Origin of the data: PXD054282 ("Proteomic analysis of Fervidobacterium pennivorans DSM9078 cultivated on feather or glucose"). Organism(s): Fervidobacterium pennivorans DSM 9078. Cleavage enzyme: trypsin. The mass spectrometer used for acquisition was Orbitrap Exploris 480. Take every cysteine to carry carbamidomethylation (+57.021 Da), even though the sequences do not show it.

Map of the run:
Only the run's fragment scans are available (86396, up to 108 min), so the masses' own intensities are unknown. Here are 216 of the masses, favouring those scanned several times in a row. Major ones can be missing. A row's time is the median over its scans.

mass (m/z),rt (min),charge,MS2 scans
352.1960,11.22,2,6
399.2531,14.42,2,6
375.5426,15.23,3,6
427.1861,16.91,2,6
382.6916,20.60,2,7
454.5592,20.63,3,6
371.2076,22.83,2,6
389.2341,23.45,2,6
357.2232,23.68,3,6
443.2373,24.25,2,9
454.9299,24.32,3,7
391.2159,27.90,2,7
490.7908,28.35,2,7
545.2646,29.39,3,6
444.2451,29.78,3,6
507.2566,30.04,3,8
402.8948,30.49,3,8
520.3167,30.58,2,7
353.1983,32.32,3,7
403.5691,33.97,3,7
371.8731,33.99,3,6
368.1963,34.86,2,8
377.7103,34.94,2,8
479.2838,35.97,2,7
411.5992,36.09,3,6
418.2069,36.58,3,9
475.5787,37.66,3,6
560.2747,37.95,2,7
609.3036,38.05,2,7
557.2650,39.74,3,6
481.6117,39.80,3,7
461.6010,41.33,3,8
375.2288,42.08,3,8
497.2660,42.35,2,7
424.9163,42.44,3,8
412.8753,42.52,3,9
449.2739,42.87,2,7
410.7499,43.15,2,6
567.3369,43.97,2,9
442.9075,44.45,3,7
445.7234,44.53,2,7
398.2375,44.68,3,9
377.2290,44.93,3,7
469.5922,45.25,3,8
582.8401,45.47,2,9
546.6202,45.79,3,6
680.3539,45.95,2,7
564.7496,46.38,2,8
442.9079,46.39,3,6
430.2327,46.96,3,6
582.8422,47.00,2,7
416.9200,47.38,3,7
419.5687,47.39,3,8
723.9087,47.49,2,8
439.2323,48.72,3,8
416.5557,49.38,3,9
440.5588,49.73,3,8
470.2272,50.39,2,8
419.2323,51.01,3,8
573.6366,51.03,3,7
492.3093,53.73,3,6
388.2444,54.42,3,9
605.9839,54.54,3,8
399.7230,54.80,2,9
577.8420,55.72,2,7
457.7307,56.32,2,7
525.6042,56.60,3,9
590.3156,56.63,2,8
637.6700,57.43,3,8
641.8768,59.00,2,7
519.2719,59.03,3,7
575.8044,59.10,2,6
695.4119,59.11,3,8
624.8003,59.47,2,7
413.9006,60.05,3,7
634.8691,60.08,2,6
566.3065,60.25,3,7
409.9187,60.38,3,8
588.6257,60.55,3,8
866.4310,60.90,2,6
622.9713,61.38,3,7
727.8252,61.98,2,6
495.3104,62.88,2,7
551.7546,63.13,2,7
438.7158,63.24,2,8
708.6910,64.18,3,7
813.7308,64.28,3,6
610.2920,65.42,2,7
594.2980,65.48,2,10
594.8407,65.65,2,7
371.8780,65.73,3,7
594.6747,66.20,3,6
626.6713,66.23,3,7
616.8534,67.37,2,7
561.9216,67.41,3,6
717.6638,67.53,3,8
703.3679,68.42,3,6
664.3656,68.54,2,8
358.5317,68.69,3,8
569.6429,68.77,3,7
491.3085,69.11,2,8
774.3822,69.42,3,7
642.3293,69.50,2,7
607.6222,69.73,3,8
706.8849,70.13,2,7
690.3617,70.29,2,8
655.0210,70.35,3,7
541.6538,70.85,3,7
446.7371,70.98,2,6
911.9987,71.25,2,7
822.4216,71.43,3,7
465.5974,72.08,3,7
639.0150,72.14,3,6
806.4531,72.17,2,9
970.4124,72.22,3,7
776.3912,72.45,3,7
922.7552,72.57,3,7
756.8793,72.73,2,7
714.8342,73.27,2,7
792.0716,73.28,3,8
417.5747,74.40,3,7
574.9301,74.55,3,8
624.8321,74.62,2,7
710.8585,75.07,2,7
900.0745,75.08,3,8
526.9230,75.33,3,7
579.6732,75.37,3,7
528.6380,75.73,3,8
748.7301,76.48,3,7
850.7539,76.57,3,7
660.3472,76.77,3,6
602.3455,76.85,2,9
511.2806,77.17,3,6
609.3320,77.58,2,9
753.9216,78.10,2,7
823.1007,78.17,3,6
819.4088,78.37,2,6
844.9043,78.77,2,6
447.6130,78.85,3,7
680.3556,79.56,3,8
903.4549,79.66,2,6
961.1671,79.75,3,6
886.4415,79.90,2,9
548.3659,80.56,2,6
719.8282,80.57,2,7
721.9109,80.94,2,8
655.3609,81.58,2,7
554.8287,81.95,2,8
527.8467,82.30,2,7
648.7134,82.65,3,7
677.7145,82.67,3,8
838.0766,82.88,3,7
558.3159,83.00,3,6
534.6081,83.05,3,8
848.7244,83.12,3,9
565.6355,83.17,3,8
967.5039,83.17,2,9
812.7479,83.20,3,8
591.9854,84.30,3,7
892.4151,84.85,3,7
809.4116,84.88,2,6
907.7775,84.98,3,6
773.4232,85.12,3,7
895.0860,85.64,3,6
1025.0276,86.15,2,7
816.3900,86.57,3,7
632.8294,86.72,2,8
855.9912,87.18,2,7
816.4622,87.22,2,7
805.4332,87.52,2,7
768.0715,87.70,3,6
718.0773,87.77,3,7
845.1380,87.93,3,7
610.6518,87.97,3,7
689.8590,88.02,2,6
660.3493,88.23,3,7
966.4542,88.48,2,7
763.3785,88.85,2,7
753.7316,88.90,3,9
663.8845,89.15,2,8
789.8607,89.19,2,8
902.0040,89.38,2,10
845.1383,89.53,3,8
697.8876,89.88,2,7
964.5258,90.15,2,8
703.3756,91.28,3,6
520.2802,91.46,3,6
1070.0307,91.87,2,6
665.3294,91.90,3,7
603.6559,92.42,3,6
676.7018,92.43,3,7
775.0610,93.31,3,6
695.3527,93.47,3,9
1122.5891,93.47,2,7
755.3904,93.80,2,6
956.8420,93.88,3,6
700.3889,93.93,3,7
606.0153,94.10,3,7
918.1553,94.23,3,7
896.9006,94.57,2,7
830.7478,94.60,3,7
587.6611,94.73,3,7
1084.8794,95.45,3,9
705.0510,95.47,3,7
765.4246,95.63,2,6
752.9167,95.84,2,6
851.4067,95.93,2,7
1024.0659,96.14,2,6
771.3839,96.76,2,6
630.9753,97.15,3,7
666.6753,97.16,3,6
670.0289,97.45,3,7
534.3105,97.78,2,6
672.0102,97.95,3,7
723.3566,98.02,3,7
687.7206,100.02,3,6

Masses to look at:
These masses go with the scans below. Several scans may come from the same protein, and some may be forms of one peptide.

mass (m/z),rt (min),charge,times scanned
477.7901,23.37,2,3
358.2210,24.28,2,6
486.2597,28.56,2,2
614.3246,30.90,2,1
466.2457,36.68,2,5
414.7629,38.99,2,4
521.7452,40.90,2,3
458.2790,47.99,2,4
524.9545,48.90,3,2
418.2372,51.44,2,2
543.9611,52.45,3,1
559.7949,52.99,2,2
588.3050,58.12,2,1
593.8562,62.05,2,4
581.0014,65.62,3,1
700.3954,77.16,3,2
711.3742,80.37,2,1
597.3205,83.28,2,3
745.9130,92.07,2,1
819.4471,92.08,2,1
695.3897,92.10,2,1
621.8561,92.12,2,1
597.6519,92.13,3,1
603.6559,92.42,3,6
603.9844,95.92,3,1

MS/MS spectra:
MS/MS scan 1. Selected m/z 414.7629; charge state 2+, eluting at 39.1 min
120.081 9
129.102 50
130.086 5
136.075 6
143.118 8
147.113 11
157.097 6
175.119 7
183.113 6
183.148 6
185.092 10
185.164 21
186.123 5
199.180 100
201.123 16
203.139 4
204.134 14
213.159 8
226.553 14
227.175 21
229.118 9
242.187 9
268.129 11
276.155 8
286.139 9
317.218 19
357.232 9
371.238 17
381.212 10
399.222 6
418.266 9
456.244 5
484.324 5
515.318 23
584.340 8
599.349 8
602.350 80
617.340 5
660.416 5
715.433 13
Labelled peaks:
* 147.11 = y1 +K
* 204.13 = y2 +G
* 317.22 = y3 +L
* 418.27 = y4 +T
* 515.32 = y5 +P
* 602.35 = y6 +S
* 715.43 = y7 +I
* 227.18 = b2 +LI
* 129.10 = y1-H2O
* 130.09 = y1-NH3
* 186.12 = y2-H2O
* 201.12 = y4-NH3 2+
* 584.34 = y6-H2O
* 199.18 = a2
* 157.10 = int(SP-CO)
* 185.09 = int(SP)
* 268.13 = int(SPT-H2O)
* 286.14 = int(SPT)
* 399.22 = int(ISPT)
Best match: LISPTLGK
Certainty: 99%
Protein: Protein translocase subunit SecD (secD, H9UE72)

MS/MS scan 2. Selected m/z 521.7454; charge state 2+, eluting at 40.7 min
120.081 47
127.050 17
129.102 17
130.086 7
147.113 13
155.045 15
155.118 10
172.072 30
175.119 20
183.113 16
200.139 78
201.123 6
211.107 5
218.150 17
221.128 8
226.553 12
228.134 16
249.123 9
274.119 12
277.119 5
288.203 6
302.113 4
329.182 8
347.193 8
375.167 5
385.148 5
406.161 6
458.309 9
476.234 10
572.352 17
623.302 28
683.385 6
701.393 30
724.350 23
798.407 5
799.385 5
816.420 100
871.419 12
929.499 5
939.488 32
Labelled peaks:
* 147.11 = y1 +K
* 218.15 = y2 +A
* 347.19 = y3 +E
* 476.23 = y4 +E
* 623.30 = y5 +F
* 724.35 = y6 +T
* 871.42 = y7 +F
* 172.07 = b2 +GN
* 129.10 = y1-H2O
* 130.09 = y1-NH3
* 200.14 = y2-H2O
* 201.12 = y2-NH3
* 329.18 = y3-H2O
* 155.05 = b2-NH3
* 302.11 = b3-NH3
* 406.16 = int(FEE)
* 120.08 = Imm-F
Best match: GNFTFEEAK
Certainty: 99%
Protein: Protein translocase subunit SecD (secD, H9UE72)
Apparently also in the isolation window: NLDENGIIR, 2+, precursor 522.28. Ions: y1 175.12, b2 228.13, y2 288.20, y4 458.31, y5 572.35, y6 701.39, y7 816.42, y8 929.50

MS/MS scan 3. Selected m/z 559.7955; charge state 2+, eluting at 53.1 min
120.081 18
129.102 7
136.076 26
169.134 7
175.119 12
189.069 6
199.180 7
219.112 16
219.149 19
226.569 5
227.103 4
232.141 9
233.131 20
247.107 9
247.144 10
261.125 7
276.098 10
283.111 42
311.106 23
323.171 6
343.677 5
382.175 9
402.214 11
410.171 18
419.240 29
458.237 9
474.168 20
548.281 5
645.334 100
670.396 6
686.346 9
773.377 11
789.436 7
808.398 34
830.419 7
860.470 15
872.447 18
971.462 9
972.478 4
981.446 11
Labelled peaks:
* 175.12 = y1 +R
* 232.14 = y2 +G
* 686.35 = y6
* 343.68 = y6 2+
* 773.38 = y7 +S
* 872.45 = y8 +V
* 247.14 = b2 +FV
* 219.15 = a2
* 120.08 = Imm-F
Best match: FVVSPIEDGR
Certainty: 99%
Protein: Protein translocase subunit SecD (secD, H9UE72)

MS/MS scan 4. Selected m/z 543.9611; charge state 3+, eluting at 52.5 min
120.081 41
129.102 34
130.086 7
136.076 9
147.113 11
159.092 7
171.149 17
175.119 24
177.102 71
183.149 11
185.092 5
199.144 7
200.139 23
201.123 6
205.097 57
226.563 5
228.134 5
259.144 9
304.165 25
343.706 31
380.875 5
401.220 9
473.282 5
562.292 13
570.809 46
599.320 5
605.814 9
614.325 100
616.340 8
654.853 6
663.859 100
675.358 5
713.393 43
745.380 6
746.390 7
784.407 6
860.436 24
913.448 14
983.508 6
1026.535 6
Labelled peaks:
* 175.12 = y1 +R
* 473.28 = y4 +GQI
* 343.71 = y6 2+ +GR
* 401.22 = y7 2+ +D
* 570.81 = y10 2+ +PIE
* 614.33 = y11 2+ +S
* 663.86 = y12 2+ +V
* 713.39 = y13 2+ +V
* 205.10 = b2 +GF
* 304.17 = b3 +V
* 784.41 = y7-NH3
* 913.45 = y8-NH3
* 1026.54 = y9-NH3
* 562.29 = y10-NH3 2+
* 605.81 = y11-NH3 2+
* 654.85 = y12-H2O 2+
* 177.10 = a2
* 171.15 = int(VV-CO)
* 185.09 = int(SP)
* 199.14 = int(VV)
* 120.08 = Imm-F
Best match: GFVVSPIEDGRGQIR
Certainty: 99%
Protein: Protein translocase subunit SecD (secD, H9UE72)

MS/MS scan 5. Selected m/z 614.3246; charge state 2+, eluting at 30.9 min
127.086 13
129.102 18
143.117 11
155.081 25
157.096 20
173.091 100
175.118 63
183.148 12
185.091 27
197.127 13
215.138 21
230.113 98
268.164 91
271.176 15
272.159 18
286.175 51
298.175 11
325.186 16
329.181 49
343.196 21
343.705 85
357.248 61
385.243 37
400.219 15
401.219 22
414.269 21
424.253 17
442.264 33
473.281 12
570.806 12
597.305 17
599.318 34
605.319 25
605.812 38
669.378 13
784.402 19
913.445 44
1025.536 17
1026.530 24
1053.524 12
Relative to scan 4, this peptide measures about 402.23 Da lighter. Recurring here: scan 4's y1, y4, y6 2+, y7 2+ and y10 2+.
Labelled peaks:
* 175.12 = y1 +R
* 473.28 = y4 +GQI
* 343.71 = y6 2+ +GR
* 401.22 = y7 2+ +D
* 570.81 = y10 2+ +PIE
* 185.09 = b2 +SP
* 298.18 = b3 +I
* 1053.52 = b10
* 271.18 = y2-NH3
* 669.38 = y6-NH3
* 784.40 = y7-NH3
* 913.45 = y8-NH3
* 1025.54 = y9-H2O
* 1026.53 = y9-NH3
* 157.10 = a2
* 605.32 = precursor-H2O 2+
* 605.81 = precursor-NH3 2+
Best match: SPIEDGRGQIR
Certainty: 99%
Protein: Protein translocase subunit SecD (secD, H9UE72)

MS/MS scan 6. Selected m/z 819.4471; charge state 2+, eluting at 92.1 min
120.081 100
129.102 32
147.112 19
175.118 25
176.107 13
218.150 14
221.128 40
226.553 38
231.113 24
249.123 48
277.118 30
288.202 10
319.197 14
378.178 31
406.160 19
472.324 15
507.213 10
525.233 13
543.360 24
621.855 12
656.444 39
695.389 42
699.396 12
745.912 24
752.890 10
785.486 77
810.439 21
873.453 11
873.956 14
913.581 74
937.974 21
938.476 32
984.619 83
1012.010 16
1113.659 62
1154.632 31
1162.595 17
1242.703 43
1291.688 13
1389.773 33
Labelled peaks:
* 175.12 = y1 +R
* 288.20 = y2 +L
* 472.32 = y4 +AI
* 543.36 = y5 +A
* 656.44 = y6 +L
* 785.49 = y7 +E
* 913.58 = y8 +K
* 984.62 = y9 +A
* 1113.66 = y10 +E
* 1242.70 = y11 +E
* 621.86 = y11 2+
* 1389.77 = y12 +F
* 695.39 = y12 2+
* 745.91 = y13 2+ +T
* 249.12 = b2 +FT
* 525.23 = b4 +FE
* 231.11 = b2-H2O
* 378.18 = b3-H2O
* 221.13 = a2
* 810.44 = precursor-H2O 2+
* 277.12 = int(FE)
* 406.16 = int(FEE)
* 120.08 = Imm-F
Best match: FTFEEAKELAAILR
Certainty: 99%
Protein: Protein translocase subunit SecD (secD, H9UE72)

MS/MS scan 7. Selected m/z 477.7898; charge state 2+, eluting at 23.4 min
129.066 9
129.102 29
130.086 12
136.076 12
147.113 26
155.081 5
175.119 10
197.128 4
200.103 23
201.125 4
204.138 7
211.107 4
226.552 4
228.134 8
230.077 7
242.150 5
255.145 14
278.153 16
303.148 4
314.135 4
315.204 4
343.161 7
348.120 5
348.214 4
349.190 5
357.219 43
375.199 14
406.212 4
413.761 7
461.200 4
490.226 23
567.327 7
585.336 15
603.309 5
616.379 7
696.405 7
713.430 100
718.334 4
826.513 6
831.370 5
Labelled peaks:
* 147.11 = y1 +K
* 616.38 = y5
* 713.43 = y6 +P
* 357.22 = y6 2+
* 826.51 = y7 +L
* 413.76 = y7 2+
* 129.07 = b2 +GA
* 242.15 = b3 +L
* 129.10 = y1-H2O
* 130.09 = y1-NH3
* 696.41 = y6-NH3
* 348.21 = y6-H2O 2+
* 567.33 = int(PARLE)
Best match: GALPARLEK
Certainty: 98%
Protein: Protein translocase subunit SecD (secD, H9UE72)

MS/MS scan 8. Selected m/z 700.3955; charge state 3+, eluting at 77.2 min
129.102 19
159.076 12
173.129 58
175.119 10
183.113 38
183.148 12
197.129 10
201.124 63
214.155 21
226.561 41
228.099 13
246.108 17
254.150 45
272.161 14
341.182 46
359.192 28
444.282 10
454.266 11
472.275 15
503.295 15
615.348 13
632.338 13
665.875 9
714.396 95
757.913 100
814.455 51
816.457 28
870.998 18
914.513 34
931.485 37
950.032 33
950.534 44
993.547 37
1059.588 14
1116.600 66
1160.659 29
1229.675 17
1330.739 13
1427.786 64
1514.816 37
Labelled peaks:
* 175.12 = y1 +R
* 503.30 = y4 +QSL
* 632.34 = y5 +E
* 816.46 = y7 +AL
* 931.49 = y8 +D
* 1059.59 = y9 +K
* 1116.60 = y10 +G
* 1229.68 = y11 +L
* 615.35 = y11 2+
* 1330.74 = y12 +T
* 665.88 = y12 2+
* 1427.79 = y13 +P
* 714.40 = y13 2+
* 1514.82 = y14 +S
* 757.91 = y14 2+
* 814.46 = y15 2+ +I
* 871.00 = y16 2+ +L
* 914.51 = y17 2+ +S
* 950.03 = y18 2+ +A
* 993.55 = y19 2+ +S
* 201.12 = b2 +IS
* 272.16 = b3 +A
* 359.19 = b4 +S
* 472.28 = b5 +L
* 183.11 = b2-H2O
* 254.15 = b3-H2O
* 341.18 = b4-H2O
* 454.27 = b5-H2O
* 173.13 = a2
* 444.28 = a5
* 159.08 = int(SA)
* 228.10 = int(SAS-H2O)
* 246.11 = int(SAS)
* 950.53 = y18 2+ isotope
Best match: ISASLISPTLGKDALEQSLR
Certainty: 99%
Protein: Protein translocase subunit SecD (secD, H9UE72)

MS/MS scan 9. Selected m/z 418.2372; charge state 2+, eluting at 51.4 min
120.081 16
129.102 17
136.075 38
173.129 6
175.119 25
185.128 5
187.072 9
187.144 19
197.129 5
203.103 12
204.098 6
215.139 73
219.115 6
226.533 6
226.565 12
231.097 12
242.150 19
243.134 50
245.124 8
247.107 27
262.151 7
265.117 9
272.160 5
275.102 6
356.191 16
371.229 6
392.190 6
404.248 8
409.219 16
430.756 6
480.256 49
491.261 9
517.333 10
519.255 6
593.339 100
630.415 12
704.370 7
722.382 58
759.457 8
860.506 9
Labelled peaks:
* 175.12 = y1 +R
* 262.15 = y2 +S
* 409.22 = y3 +F
* 480.26 = y4 +A
* 593.34 = y5 +I
* 722.38 = y6 +E
* 243.13 = b2 +IE
* 245.12 = y2-NH3
* 392.19 = y3-NH3
* 704.37 = y6-H2O
* 215.14 = a2
* 185.13 = int(IA)
* 120.08 = Imm-F
Best match: IEIAFSR
Certainty: 99%
Protein: Protein translocase subunit SecD (secD, H9UE72)

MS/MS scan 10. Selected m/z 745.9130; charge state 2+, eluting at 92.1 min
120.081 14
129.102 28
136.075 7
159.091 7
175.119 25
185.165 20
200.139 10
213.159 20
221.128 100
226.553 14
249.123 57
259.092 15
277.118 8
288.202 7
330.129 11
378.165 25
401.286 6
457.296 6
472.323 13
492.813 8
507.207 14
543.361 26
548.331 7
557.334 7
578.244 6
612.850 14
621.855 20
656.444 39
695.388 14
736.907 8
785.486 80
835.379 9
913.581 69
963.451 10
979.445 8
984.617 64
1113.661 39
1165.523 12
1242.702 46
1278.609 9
Relative to scan 6, this peptide measures about 147.07 Da lighter. The peaks in common include that scan's y6, y7, y8, y9, y10, y11, y11 2+ and y12 2+. Shifted by that mass: that scan's b4 to 378.17 (b3 here).
Labelled peaks:
* 175.12 = y1 +R
* 288.20 = y2 +L
* 401.29 = y3 +I
* 472.32 = y4 +A
* 543.36 = y5 +A
* 656.44 = y6 +L
* 785.49 = y7 +E
* 913.58 = y8 +K
* 457.30 = y8 2+
* 984.62 = y9 +A
* 492.81 = y9 2+
* 1113.66 = y10 +E
* 557.33 = y10 2+
* 1242.70 = y11 +E
* 621.86 = y11 2+
* 695.39 = y12 2+ +F
* 249.12 = b2 +TF
* 378.17 = b3 +E
* 507.21 = b4 +E
* 578.24 = b5 +A
* 835.38 = b7 +KE
* 548.33 = y10-H2O 2+
* 612.85 = y11-H2O 2+
* 221.13 = a2
* 736.91 = precursor-H2O 2+
* 200.14 = int(AK)
* 259.09 = int(EE)
* 277.12 = int(FE)
* 330.13 = int(EEA)
* 120.08 = Imm-F
Best match: TFEEAKELAAILR
Certainty: 99%
Protein: Protein translocase subunit SecD (secD, H9UE72)

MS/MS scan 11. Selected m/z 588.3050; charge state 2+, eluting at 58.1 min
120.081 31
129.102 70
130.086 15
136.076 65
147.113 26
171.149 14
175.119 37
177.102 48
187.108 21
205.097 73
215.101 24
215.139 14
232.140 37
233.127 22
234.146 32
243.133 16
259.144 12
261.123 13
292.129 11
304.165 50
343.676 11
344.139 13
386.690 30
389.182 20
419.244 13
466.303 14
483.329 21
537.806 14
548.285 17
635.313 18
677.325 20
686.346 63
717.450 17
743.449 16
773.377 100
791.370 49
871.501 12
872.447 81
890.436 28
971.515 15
Compared with scan 3, this peptide measures about 57.02 Da heavier. The peaks in common include scan 3's y1, y2, y6, y6 2+, y7 and y8. Shifted by that mass: scan 3's b2 to 304.17 (b3 here).
Labelled peaks:
* 175.12 = y1 +R
* 232.14 = y2 +G
* 686.35 = y6
* 343.68 = y6 2+
* 773.38 = y7 +S
* 872.45 = y8 +V
* 971.52 = y9 +V
* 205.10 = b2 +GF
* 304.17 = b3 +V
* 177.10 = a2
* 187.11 = int(VS)
* 215.14 = int(IE-CO)
* 243.13 = int(IE)
* 120.08 = Imm-F
Best match: GFVVSPIEDGR
Certainty: 99%
Protein: Protein translocase subunit SecD (secD, H9UE72)

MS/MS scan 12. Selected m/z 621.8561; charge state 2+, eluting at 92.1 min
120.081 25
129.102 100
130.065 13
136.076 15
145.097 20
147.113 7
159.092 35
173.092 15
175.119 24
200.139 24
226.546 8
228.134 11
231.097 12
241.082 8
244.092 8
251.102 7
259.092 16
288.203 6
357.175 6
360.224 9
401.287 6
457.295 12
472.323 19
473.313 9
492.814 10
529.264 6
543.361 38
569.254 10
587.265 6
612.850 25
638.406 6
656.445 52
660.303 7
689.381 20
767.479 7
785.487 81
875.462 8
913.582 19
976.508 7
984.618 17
Relative to scan 10, the neutral mass is about 248.11 Da lighter. Recurring here: that scan's y4, y5, y6, y7, y8, y8 2+, y9 and y9 2+. Shifted by that mass: that scan's b4 to 259.09 (b2 here), b7 to 587.27 (b5 here).
Labelled peaks:
* 175.12 = y1 +R
* 288.20 = y2 +L
* 401.29 = y3 +I
* 472.32 = y4 +A
* 543.36 = y5 +A
* 656.45 = y6 +L
* 785.49 = y7 +E
* 913.58 = y8 +K
* 457.30 = y8 2+
* 984.62 = y9 +A
* 492.81 = y9 2+
* 259.09 = b2 +EE
* 587.27 = b5 +AKE
* 767.48 = y7-H2O
* 241.08 = b2-H2O
* 569.25 = b5-H2O
* 231.10 = a2
* 612.85 = precursor-H2O 2+
* 200.14 = int(AK)
Best match: EEAKELAAILR
Certainty: 99%
Protein: Protein translocase subunit SecD (secD, H9UE72)

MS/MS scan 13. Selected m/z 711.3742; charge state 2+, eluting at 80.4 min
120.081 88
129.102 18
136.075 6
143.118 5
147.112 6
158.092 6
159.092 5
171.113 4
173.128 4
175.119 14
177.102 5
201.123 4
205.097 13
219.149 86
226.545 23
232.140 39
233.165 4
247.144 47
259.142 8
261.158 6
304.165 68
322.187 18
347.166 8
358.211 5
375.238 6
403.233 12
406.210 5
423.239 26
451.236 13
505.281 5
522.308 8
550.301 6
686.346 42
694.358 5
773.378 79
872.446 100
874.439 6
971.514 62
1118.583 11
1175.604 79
Against scan 11, this peptide measures about 246.14 Da heavier. Recurring here: scan 11's y1, y2, y6, y7, y8 and y9. Shifted by that mass: that scan's b2 to 451.24 (b4 here), b3 to 550.30 (b5 here).
Labelled peaks:
* 175.12 = y1 +R
* 232.14 = y2 +G
* 347.17 = y3 +D
* 686.35 = y6 +PIE
* 773.38 = y7 +S
* 872.45 = y8 +V
* 971.51 = y9 +V
* 1118.58 = y10 +F
* 1175.60 = y11 +G
* 247.14 = b2 +FV
* 304.17 = b3 +G
* 451.24 = b4 +F
* 550.30 = b5 +V
* 158.09 = y1-NH3
* 219.15 = a2
* 423.24 = a4
* 522.31 = a5
* 177.10 = int(GF-CO)
* 205.10 = int(GF)
* 403.23 = int(VGFV)
* 120.08 = Imm-F
Best match: FVGFVVSPIEDGR
Certainty: 99%
Protein: Protein translocase subunit SecD (secD, H9UE72)

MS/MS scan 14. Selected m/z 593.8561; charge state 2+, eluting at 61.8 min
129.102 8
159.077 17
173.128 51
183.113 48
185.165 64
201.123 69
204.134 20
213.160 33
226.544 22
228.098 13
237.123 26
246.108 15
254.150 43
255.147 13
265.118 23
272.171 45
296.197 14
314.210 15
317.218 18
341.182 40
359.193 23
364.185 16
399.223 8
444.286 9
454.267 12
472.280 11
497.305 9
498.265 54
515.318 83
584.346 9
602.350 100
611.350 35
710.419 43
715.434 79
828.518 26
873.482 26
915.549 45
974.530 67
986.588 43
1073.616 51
Compared with scan 1, the neutral mass is about 358.19 Da heavier. Recurring here: that scan's y2, y3, y5, y6 and y7.
Labelled peaks:
* 204.13 = y2 +GK
* 317.22 = y3 +L
* 515.32 = y5 +PT
* 602.35 = y6 +S
* 715.43 = y7 +I
* 828.52 = y8 +L
* 915.55 = y9 +S
* 986.59 = y10 +A
* 1073.62 = y11 +S
* 201.12 = b2 +IS
* 359.19 = b4 +AS
* 472.28 = b5 +L
* 129.10 = y1-H2O
* 497.31 = y5-H2O
* 183.11 = b2-H2O
* 254.15 = b3-H2O
* 341.18 = b4-H2O
* 454.27 = b5-H2O
* 173.13 = a2
* 159.08 = int(SA)
* 228.10 = int(SAS-H2O)
* 246.11 = int(SAS)
* 399.22 = int(ISPT)
Best match: ISASLISPTLGK
Certainty: 99%
Protein: Protein translocase subunit SecD (secD, H9UE72)
Apparently also in the isolation window: LVTYVIPEPR, 2+, precursor 593.84. Ions: b2 213.16, y2 272.17, y4 498.27, y5 611.35, y6 710.42, y7 873.48, y8 974.53

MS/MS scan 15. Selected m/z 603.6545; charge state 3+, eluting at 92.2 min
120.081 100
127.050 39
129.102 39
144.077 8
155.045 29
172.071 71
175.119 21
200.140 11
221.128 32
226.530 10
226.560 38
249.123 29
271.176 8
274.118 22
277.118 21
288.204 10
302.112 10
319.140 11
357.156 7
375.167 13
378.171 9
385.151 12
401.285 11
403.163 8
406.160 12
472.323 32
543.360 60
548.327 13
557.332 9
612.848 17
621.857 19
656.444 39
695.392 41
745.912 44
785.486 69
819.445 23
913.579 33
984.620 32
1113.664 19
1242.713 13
Against scan 6, this peptide measures about 171.06 Da heavier. The peaks in common include that scan's y7, y8, y9, y10, y11, y11 2+, y12 2+ and y13 2+.
Labelled peaks:
* 175.12 = y1 +R
* 288.20 = y2 +L
* 401.29 = y3 +I
* 472.32 = y4 +A
* 543.36 = y5 +A
* 656.44 = y6 +L
* 785.49 = y7 +E
* 913.58 = y8 +K
* 984.62 = y9 +A
* 1113.66 = y10 +E
* 557.33 = y10 2+
* 1242.71 = y11 +E
* 621.86 = y11 2+
* 695.39 = y12 2+ +F
* 745.91 = y13 2+ +T
* 819.45 = y14 2+ +F
* 172.07 = b2 +GN
* 319.14 = b3 +F
* 271.18 = y2-NH3
* 548.33 = y10-H2O 2+
* 612.85 = y11-H2O 2+
* 155.05 = b2-NH3
* 302.11 = b3-NH3
* 403.16 = b4-NH3
* 144.08 = a2
* 200.14 = int(AK)
* 221.13 = int(FT-CO)
* 249.12 = int(FT)
* 277.12 = int(FE)
* 406.16 = int(FEE)
* 120.08 = Imm-F
Best match: GNFTFEEAKELAAILR
Certainty: 99%
Protein: Protein translocase subunit SecD (secD, H9UE72)

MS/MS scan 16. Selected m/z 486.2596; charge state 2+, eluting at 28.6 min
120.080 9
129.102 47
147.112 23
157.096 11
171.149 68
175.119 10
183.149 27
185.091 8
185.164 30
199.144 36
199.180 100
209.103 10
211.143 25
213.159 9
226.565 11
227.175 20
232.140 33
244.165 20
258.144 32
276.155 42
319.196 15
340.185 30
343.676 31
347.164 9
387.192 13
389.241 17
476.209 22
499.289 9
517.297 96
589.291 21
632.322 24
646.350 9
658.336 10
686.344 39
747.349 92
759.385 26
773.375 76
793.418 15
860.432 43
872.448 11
Compared with scan 3, this peptide measures about 147.07 Da lighter. Recurring here: scan 3's y1, y2, y6, y6 2+, y7 and y8.
Labelled peaks:
* 175.12 = y1 +R
* 232.14 = y2 +G
* 347.16 = y3 +D
* 476.21 = y4 +E
* 589.29 = y5 +I
* 686.34 = y6 +P
* 343.68 = y6 2+
* 773.38 = y7 +S
* 387.19 = y7 2+
* 872.45 = y8 +V
* 199.14 = b2 +VV
* 171.15 = a2
* 340.19 = int(PIE)
Best match: VVSPIEDGR
Certainty: 99%
Protein: Protein translocase subunit SecD (secD, H9UE72)

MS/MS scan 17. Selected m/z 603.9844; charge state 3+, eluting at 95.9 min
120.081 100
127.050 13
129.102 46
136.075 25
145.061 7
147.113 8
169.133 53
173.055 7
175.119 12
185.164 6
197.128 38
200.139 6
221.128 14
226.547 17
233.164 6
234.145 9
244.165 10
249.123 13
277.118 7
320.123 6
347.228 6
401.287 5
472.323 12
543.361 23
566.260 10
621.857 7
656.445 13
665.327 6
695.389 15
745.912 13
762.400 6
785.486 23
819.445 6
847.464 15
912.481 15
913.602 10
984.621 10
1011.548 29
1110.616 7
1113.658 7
Against scan 15, this peptide measures about 0.99 Da heavier. Recurring here: scan 15's y6, y7, y9, y10, y11 2+, y12 2+, y13 2+ and y14 2+. Moved by the same mass: that scan's b2 to 173.06, b3 to 320.12.
Labelled peaks:
* 175.12 = y1 +R
* 401.29 = y3 +IL
* 472.32 = y4 +A
* 543.36 = y5 +A
* 656.45 = y6 +L
* 785.49 = y7 +E
* 984.62 = y9 +AK
* 1113.66 = y10 +E
* 621.86 = y11 2+ +E
* 695.39 = y12 2+ +F
* 745.91 = y13 2+ +T
* 819.45 = y14 2+ +F
* 173.06 = b2 +GN(deam)
* 320.12 = b3 +F
* 145.06 = a2
* 200.14 = int(AK)
* 221.13 = int(FT-CO)
* 249.12 = int(FT)
* 277.12 = int(FE)
* 120.08 = Imm-F
Best match: GN(deam)FTFEEAKELAAILR
Certainty: 98%
Protein: Protein translocase subunit SecD (secD, H9UE72)

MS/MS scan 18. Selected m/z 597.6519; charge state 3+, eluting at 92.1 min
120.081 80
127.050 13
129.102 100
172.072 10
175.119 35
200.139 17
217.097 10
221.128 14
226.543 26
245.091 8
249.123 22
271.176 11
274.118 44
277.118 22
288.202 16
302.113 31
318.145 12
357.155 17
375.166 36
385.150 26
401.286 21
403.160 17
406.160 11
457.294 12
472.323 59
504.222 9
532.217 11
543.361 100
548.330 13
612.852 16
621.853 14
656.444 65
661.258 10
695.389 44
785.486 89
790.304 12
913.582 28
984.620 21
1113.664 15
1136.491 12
Relative to scan 15, this peptide measures about 18.01 Da lighter. Shared peaks include that scan's y5, y6, y7, y8, y9, y10, y11 2+ and y12 2+.
Labelled peaks:
* 175.12 = y1 +R
* 288.20 = y2 +L
* 401.29 = y3 +I
* 472.32 = y4 +A
* 543.36 = y5 +A
* 656.44 = y6 +L
* 785.49 = y7 +E
* 913.58 = y8 +K
* 457.29 = y8 2+
* 984.62 = y9 +A
* 1113.66 = y10 +E
* 621.85 = y11 2+ +E
* 695.39 = y12 2+ +F
* 172.07 = b2 +GN
* 271.18 = y2-NH3
* 548.33 = y10-H2O 2+
* 612.85 = y11-H2O 2+
* 302.11 = b3-NH3
* 385.15 = b4-NH3
* 532.22 = b5-NH3
* 661.26 = b6-NH3
* 790.30 = b7-NH3
* 200.14 = int(AK)
* 249.12 = int(FE-CO)
* 277.12 = int(FE)
* 406.16 = int(FEE)
* 120.08 = Imm-F
Best match: GNFT(-h2o)FEEAKELAAILR
Certainty: 90%
Protein: Protein translocase subunit SecD (secD, H9UE72)

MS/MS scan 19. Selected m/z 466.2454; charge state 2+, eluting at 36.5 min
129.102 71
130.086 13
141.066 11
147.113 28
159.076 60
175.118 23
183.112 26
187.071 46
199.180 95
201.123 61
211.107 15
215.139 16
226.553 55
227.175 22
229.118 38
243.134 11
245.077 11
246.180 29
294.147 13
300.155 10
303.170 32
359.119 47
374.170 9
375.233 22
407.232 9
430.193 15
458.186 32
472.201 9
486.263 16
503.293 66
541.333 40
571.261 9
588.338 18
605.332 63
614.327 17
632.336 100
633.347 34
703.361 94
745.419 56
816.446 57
Relative to scan 8, the neutral mass is about 1167.69 Da lighter. Recurring here: scan 8's y1, y4 and y5.
Labelled peaks:
* 175.12 = y1 +R
* 375.23 = y3 +SL
* 503.29 = y4 +Q
* 632.34 = y5 +E
* 745.42 = y6 +L
* 187.07 = b2 +DA
* 300.16 = b3 +L
* 486.26 = y4-NH3
* 614.33 = y5-H2O
* 159.08 = a2
Best match: DALEQSLR
Certainty: 99%
Protein: Protein translocase subunit SecD (secD, H9UE72)

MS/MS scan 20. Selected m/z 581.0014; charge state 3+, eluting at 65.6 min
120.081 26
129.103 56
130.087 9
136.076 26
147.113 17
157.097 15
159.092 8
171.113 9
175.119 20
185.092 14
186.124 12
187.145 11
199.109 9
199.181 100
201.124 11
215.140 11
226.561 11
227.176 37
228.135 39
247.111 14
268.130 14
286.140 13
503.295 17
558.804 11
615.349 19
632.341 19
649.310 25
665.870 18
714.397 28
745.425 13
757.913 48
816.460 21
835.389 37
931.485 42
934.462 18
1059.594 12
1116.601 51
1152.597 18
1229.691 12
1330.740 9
Compared with scan 8, this peptide measures about 358.18 Da lighter. Recurring here: that scan's y9, y10, y11, y11 2+, y12, y12 2+, y13 2+ and y14 2+.
Labelled peaks:
* 175.12 = y1 +R
* 503.30 = y4 +QSL
* 632.34 = y5 +E
* 745.43 = y6 +L
* 816.46 = y7 +A
* 931.49 = y8 +D
* 1059.59 = y9 +K
* 1116.60 = y10 +G
* 558.80 = y10 2+
* 1229.69 = y11 +L
* 615.35 = y11 2+
* 1330.74 = y12 +T
* 665.87 = y12 2+
* 714.40 = y13 2+ +P
* 757.91 = y14 2+ +S
* 227.18 = b2 +LI
* 199.18 = a2
* 157.10 = int(SP-CO)
* 171.11 = int(LG)
* 185.09 = int(SP)
* 186.12 = int(GK)
* 187.15 = int(TL-CO)
* 199.11 = int(PT)
* 201.12 = int(IS)
* 215.14 = int(TL)
* 268.13 = int(SPT-H2O)
* 286.14 = int(SPT)
Best match: LISPTLGKDALEQSLR
Certainty: 99%
Protein: Protein translocase subunit SecD (secD, H9UE72)

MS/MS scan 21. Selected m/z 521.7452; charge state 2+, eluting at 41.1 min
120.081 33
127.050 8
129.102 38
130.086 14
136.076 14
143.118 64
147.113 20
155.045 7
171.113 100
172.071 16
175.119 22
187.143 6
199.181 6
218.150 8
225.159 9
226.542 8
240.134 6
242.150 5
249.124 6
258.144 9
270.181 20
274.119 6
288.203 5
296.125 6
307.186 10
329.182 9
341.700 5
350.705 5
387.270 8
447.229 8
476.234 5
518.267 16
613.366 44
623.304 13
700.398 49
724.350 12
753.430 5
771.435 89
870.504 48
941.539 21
The same precursor as scan 2 and at about the same time. Recurring here: that scan's b2, y1, y2, y4, y5 and y6.
Labelled peaks:
* 147.11 = y1 +K
* 218.15 = y2 +A
* 476.23 = y4 +EE
* 623.30 = y5 +F
* 724.35 = y6 +T
* 172.07 = b2 +GN
* 129.10 = y1-H2O
* 130.09 = y1-NH3
* 329.18 = y3-H2O
* 155.05 = b2-NH3
* 120.08 = Imm-F
Best match: GNFTFEEAK
Certainty: 99%
Protein: Protein translocase subunit SecD (secD, H9UE72)
Apparently also in the isolation window: VAVASPEVIR, 2+, precursor 520.81. Ions: b2 171.11, y1 175.12, b3 270.18, y2 288.20, y3 387.27, y5 613.37, y6 700.40, y7 771.44, y8 870.50, y9 941.54

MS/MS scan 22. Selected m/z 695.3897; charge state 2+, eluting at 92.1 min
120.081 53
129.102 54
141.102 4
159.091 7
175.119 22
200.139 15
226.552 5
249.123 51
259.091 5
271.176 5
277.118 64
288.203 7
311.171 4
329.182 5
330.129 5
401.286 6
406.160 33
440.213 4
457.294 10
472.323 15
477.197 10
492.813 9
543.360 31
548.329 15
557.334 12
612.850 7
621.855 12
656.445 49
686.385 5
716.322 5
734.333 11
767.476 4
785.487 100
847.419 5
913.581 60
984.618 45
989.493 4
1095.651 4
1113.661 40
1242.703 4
Against scan 10, the neutral mass is about 101.05 Da lighter. The peaks in common include that scan's y8, y8 2+, y9, y9 2+, y10, y10 2+, y11 and y11 2+. Moved by the same mass: that scan's b3 to 277.12 (b2 here), b4 to 406.16 (b3 here), b5 to 477.20 (b4 here), b7 to 734.33 (b6 here).
Labelled peaks:
* 175.12 = y1 +R
* 288.20 = y2 +L
* 401.29 = y3 +I
* 472.32 = y4 +A
* 543.36 = y5 +A
* 656.45 = y6 +L
* 785.49 = y7 +E
* 913.58 = y8 +K
* 457.29 = y8 2+
* 984.62 = y9 +A
* 492.81 = y9 2+
* 1113.66 = y10 +E
* 557.33 = y10 2+
* 1242.70 = y11 +E
* 621.86 = y11 2+
* 277.12 = b2 +FE
* 406.16 = b3 +E
* 477.20 = b4 +A
* 734.33 = b6 +KE
* 847.42 = b7 +L
* 989.49 = b9 +AA
* 271.18 = y2-NH3
* 767.48 = y7-H2O
* 1095.65 = y10-H2O
* 548.33 = y10-H2O 2+
* 612.85 = y11-H2O 2+
* 716.32 = b6-H2O
* 249.12 = a2
* 686.39 = precursor-H2O 2+
* 200.14 = int(AK)
* 259.09 = int(EE)
* 311.17 = int(EAK-H2O)
* 329.18 = int(EAK)
* 330.13 = int(EEA)
* 120.08 = Imm-F
Best match: FEEAKELAAILR
Certainty: 99%
Protein: Protein translocase subunit SecD (secD, H9UE72)

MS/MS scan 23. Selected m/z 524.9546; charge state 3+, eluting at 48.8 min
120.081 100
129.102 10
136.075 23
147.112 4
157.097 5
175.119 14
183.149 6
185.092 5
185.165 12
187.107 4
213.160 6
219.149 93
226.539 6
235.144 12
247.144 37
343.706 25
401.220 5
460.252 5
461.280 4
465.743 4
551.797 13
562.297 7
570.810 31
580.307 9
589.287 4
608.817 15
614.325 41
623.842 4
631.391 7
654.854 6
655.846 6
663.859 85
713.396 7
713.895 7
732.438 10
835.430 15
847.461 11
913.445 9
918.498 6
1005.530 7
Relative to scan 4, this peptide measures about 57.02 Da lighter. The peaks in common include scan 4's y1, y6 2+, y7 2+, y10 2+, y11 2+, y12 2+ and y13 2+. Shifted by that mass: that scan's b3 to 247.14 (b2 here).
Labelled peaks:
* 175.12 = y1 +R
* 343.71 = y6 2+
* 401.22 = y7 2+ +D
* 465.74 = y8 2+ +E
* 570.81 = y10 2+ +PI
* 614.33 = y11 2+ +S
* 663.86 = y12 2+ +V
* 713.40 = y13 2+ +V
* 247.14 = b2 +FV
* 913.45 = y8-NH3
* 562.30 = y10-NH3 2+
* 654.85 = y12-H2O 2+
* 219.15 = a2
* 157.10 = int(SP-CO)
* 185.09 = int(SP)
* 187.11 = int(VS)
* 120.08 = Imm-F
* 713.90 = y13 2+ isotope
Best match: FVVSPIEDGRGQIR
Certainty: 99%
Protein: Protein translocase subunit SecD (secD, H9UE72)

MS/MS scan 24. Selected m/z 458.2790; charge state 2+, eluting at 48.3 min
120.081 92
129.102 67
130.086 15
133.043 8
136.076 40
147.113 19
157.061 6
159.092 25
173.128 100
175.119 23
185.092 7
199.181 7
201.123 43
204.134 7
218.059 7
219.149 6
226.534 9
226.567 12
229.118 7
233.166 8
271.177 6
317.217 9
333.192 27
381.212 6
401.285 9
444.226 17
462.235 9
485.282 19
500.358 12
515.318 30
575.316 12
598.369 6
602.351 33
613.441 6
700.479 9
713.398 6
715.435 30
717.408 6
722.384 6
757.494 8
Against scan 1, this peptide measures about 87.03 Da heavier. Shared peaks include that scan's y1, y2, y3, y5, y6 and y7.
Labelled peaks:
* 147.11 = y1 +K
* 204.13 = y2 +G
* 317.22 = y3 +L
* 515.32 = y5 +PT
* 602.35 = y6 +S
* 715.44 = y7 +I
* 201.12 = b2 +SL
* 129.10 = y1-H2O
* 130.09 = y1-NH3
* 173.13 = a2
Best match: SLISPTLGK
Certainty: 99%
Protein: Protein translocase subunit SecD (secD, H9UE72)

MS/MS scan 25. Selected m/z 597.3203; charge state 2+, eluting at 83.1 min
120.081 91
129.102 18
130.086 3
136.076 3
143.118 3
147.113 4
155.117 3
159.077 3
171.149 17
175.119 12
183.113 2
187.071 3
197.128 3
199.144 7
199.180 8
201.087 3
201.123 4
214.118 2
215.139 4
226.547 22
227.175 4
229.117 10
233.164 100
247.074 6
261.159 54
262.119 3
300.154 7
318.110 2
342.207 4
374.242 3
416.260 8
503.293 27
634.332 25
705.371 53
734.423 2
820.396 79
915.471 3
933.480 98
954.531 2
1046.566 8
Labelled peaks:
* 175.12 = y1 +R
* 416.26 = y4 +GAI
* 503.29 = y5 +S
* 634.33 = y6 +M
* 705.37 = y7 +A
* 820.40 = y8 +D
* 933.48 = y9 +L
* 1046.57 = y10 +L
* 261.16 = b2 +FL
* 374.24 = b3 +L
* 915.47 = y9-H2O
* 233.16 = a2
* 159.08 = int(DA-CO)
* 187.07 = int(DA)
* 199.18 = int(LL-CO)
* 201.12 = int(LD-CO)
* 227.18 = int(LL)
* 229.12 = int(LD)
* 300.15 = int(LDA)
* 318.11 = int(DAM)
* 120.08 = Imm-F
Best match: FLLDAMSGAIR
Certainty: 99%
Protein: Protein translocase subunit SecD (secD, H9UE72)

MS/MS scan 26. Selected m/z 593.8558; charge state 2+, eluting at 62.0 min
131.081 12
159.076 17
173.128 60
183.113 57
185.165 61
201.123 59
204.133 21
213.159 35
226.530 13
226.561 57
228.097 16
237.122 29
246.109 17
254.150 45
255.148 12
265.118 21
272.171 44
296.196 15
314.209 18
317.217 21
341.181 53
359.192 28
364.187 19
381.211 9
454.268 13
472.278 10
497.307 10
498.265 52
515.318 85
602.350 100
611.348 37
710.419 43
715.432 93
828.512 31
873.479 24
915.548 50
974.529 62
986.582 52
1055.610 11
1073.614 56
Same precursor as scan 14 and at about the same time. Shared peaks include scan 14's y3, y5, y6, y7, y8, y9, y10 and y11.
Labelled peaks:
* 204.13 = y2 +GK
* 317.22 = y3 +L
* 515.32 = y5 +PT
* 602.35 = y6 +S
* 715.43 = y7 +I
* 828.51 = y8 +L
* 915.55 = y9 +S
* 986.58 = y10 +A
* 1073.61 = y11 +S
* 201.12 = b2 +IS
* 359.19 = b4 +AS
* 472.28 = b5 +L
* 497.31 = y5-H2O
* 1055.61 = y11-H2O
* 183.11 = b2-H2O
* 254.15 = b3-H2O
* 341.18 = b4-H2O
* 454.27 = b5-H2O
* 173.13 = a2
* 131.08 = int(SA-CO)
* 159.08 = int(SA)
* 228.10 = int(SAS-H2O)
* 246.11 = int(SAS)
Best match: ISASLISPTLGK
Certainty: 99%
Protein: Protein translocase subunit SecD (secD, H9UE72)
Apparently also in the isolation window: LVTYVIPEPR, 2+, precursor 593.84. Ions: b2 213.16, y2 272.17, b3 314.21, y4 498.27, y5 611.35, y6 710.42, y7 873.48, y8 974.53

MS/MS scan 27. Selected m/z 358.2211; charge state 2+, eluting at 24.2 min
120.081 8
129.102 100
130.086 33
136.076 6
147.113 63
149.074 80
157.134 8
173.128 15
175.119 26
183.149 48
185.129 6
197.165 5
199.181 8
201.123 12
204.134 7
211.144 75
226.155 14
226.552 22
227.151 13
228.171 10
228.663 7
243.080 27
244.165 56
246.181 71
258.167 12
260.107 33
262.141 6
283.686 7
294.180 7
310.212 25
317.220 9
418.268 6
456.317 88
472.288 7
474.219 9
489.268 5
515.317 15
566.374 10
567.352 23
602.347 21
Relative to scan 1, this peptide measures about 113.08 Da lighter. Shared peaks include scan 1's y1, y2, y3, y4, y5 and y6.
Labelled peaks:
* 147.11 = y1 +K
* 204.13 = y2 +G
* 317.22 = y3 +L
* 418.27 = y4 +T
* 515.32 = y5 +P
* 258.17 = y5 2+
* 602.35 = y6 +S
* 201.12 = b2 +IS
* 129.10 = y1-H2O
* 130.09 = y1-NH3
* 173.13 = a2
Best match: ISPTLGK
Certainty: 99%
Protein: Protein translocase subunit SecD (secD, H9UE72)

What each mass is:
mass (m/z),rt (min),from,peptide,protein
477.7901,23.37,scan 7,GALPARLEK,secD
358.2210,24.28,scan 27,ISPTLGK,secD
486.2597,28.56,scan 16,VVSPIEDGR,secD
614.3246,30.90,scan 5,SPIEDGRGQIR,secD
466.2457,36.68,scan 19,DALEQSLR,secD
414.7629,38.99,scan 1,LISPTLGK,secD
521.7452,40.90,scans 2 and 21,GNFTFEEAK,secD
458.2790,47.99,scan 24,SLISPTLGK,secD
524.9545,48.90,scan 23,FVVSPIEDGRGQIR,secD
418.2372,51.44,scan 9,IEIAFSR,secD
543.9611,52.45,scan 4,GFVVSPIEDGRGQIR,secD
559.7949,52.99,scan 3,FVVSPIEDGR,secD
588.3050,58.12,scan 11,GFVVSPIEDGR,secD
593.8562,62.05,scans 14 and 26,ISASLISPTLGK,secD
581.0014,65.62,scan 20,LISPTLGKDALEQSLR,secD
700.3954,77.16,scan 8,ISASLISPTLGKDALEQSLR,secD
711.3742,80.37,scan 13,FVGFVVSPIEDGR,secD
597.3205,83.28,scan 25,FLLDAMSGAIR,secD
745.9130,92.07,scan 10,TFEEAKELAAILR,secD
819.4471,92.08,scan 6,FTFEEAKELAAILR,secD
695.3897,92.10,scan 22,FEEAKELAAILR,secD
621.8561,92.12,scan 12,EEAKELAAILR,secD
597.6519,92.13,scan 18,GNFT(-h2o)FEEAKELAAILR,secD
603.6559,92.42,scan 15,GNFTFEEAKELAAILR,secD
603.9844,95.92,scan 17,GN(deam)FTFEEAKELAAILR,secD

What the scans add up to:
- Scans 1, 2, 3, 4, 5, 6, 7, 8, 9, 10, 11, 12, 13, 14, 15, 16, 17, 18, 19, 20, 21, 22, 23, 24, 25, 26 and 27: 23 peptides of Protein translocase subunit SecD (secD, H9UE72). These scans cover residues 251-283, 285-313, 399-405 and 456-466 of its 474 residues.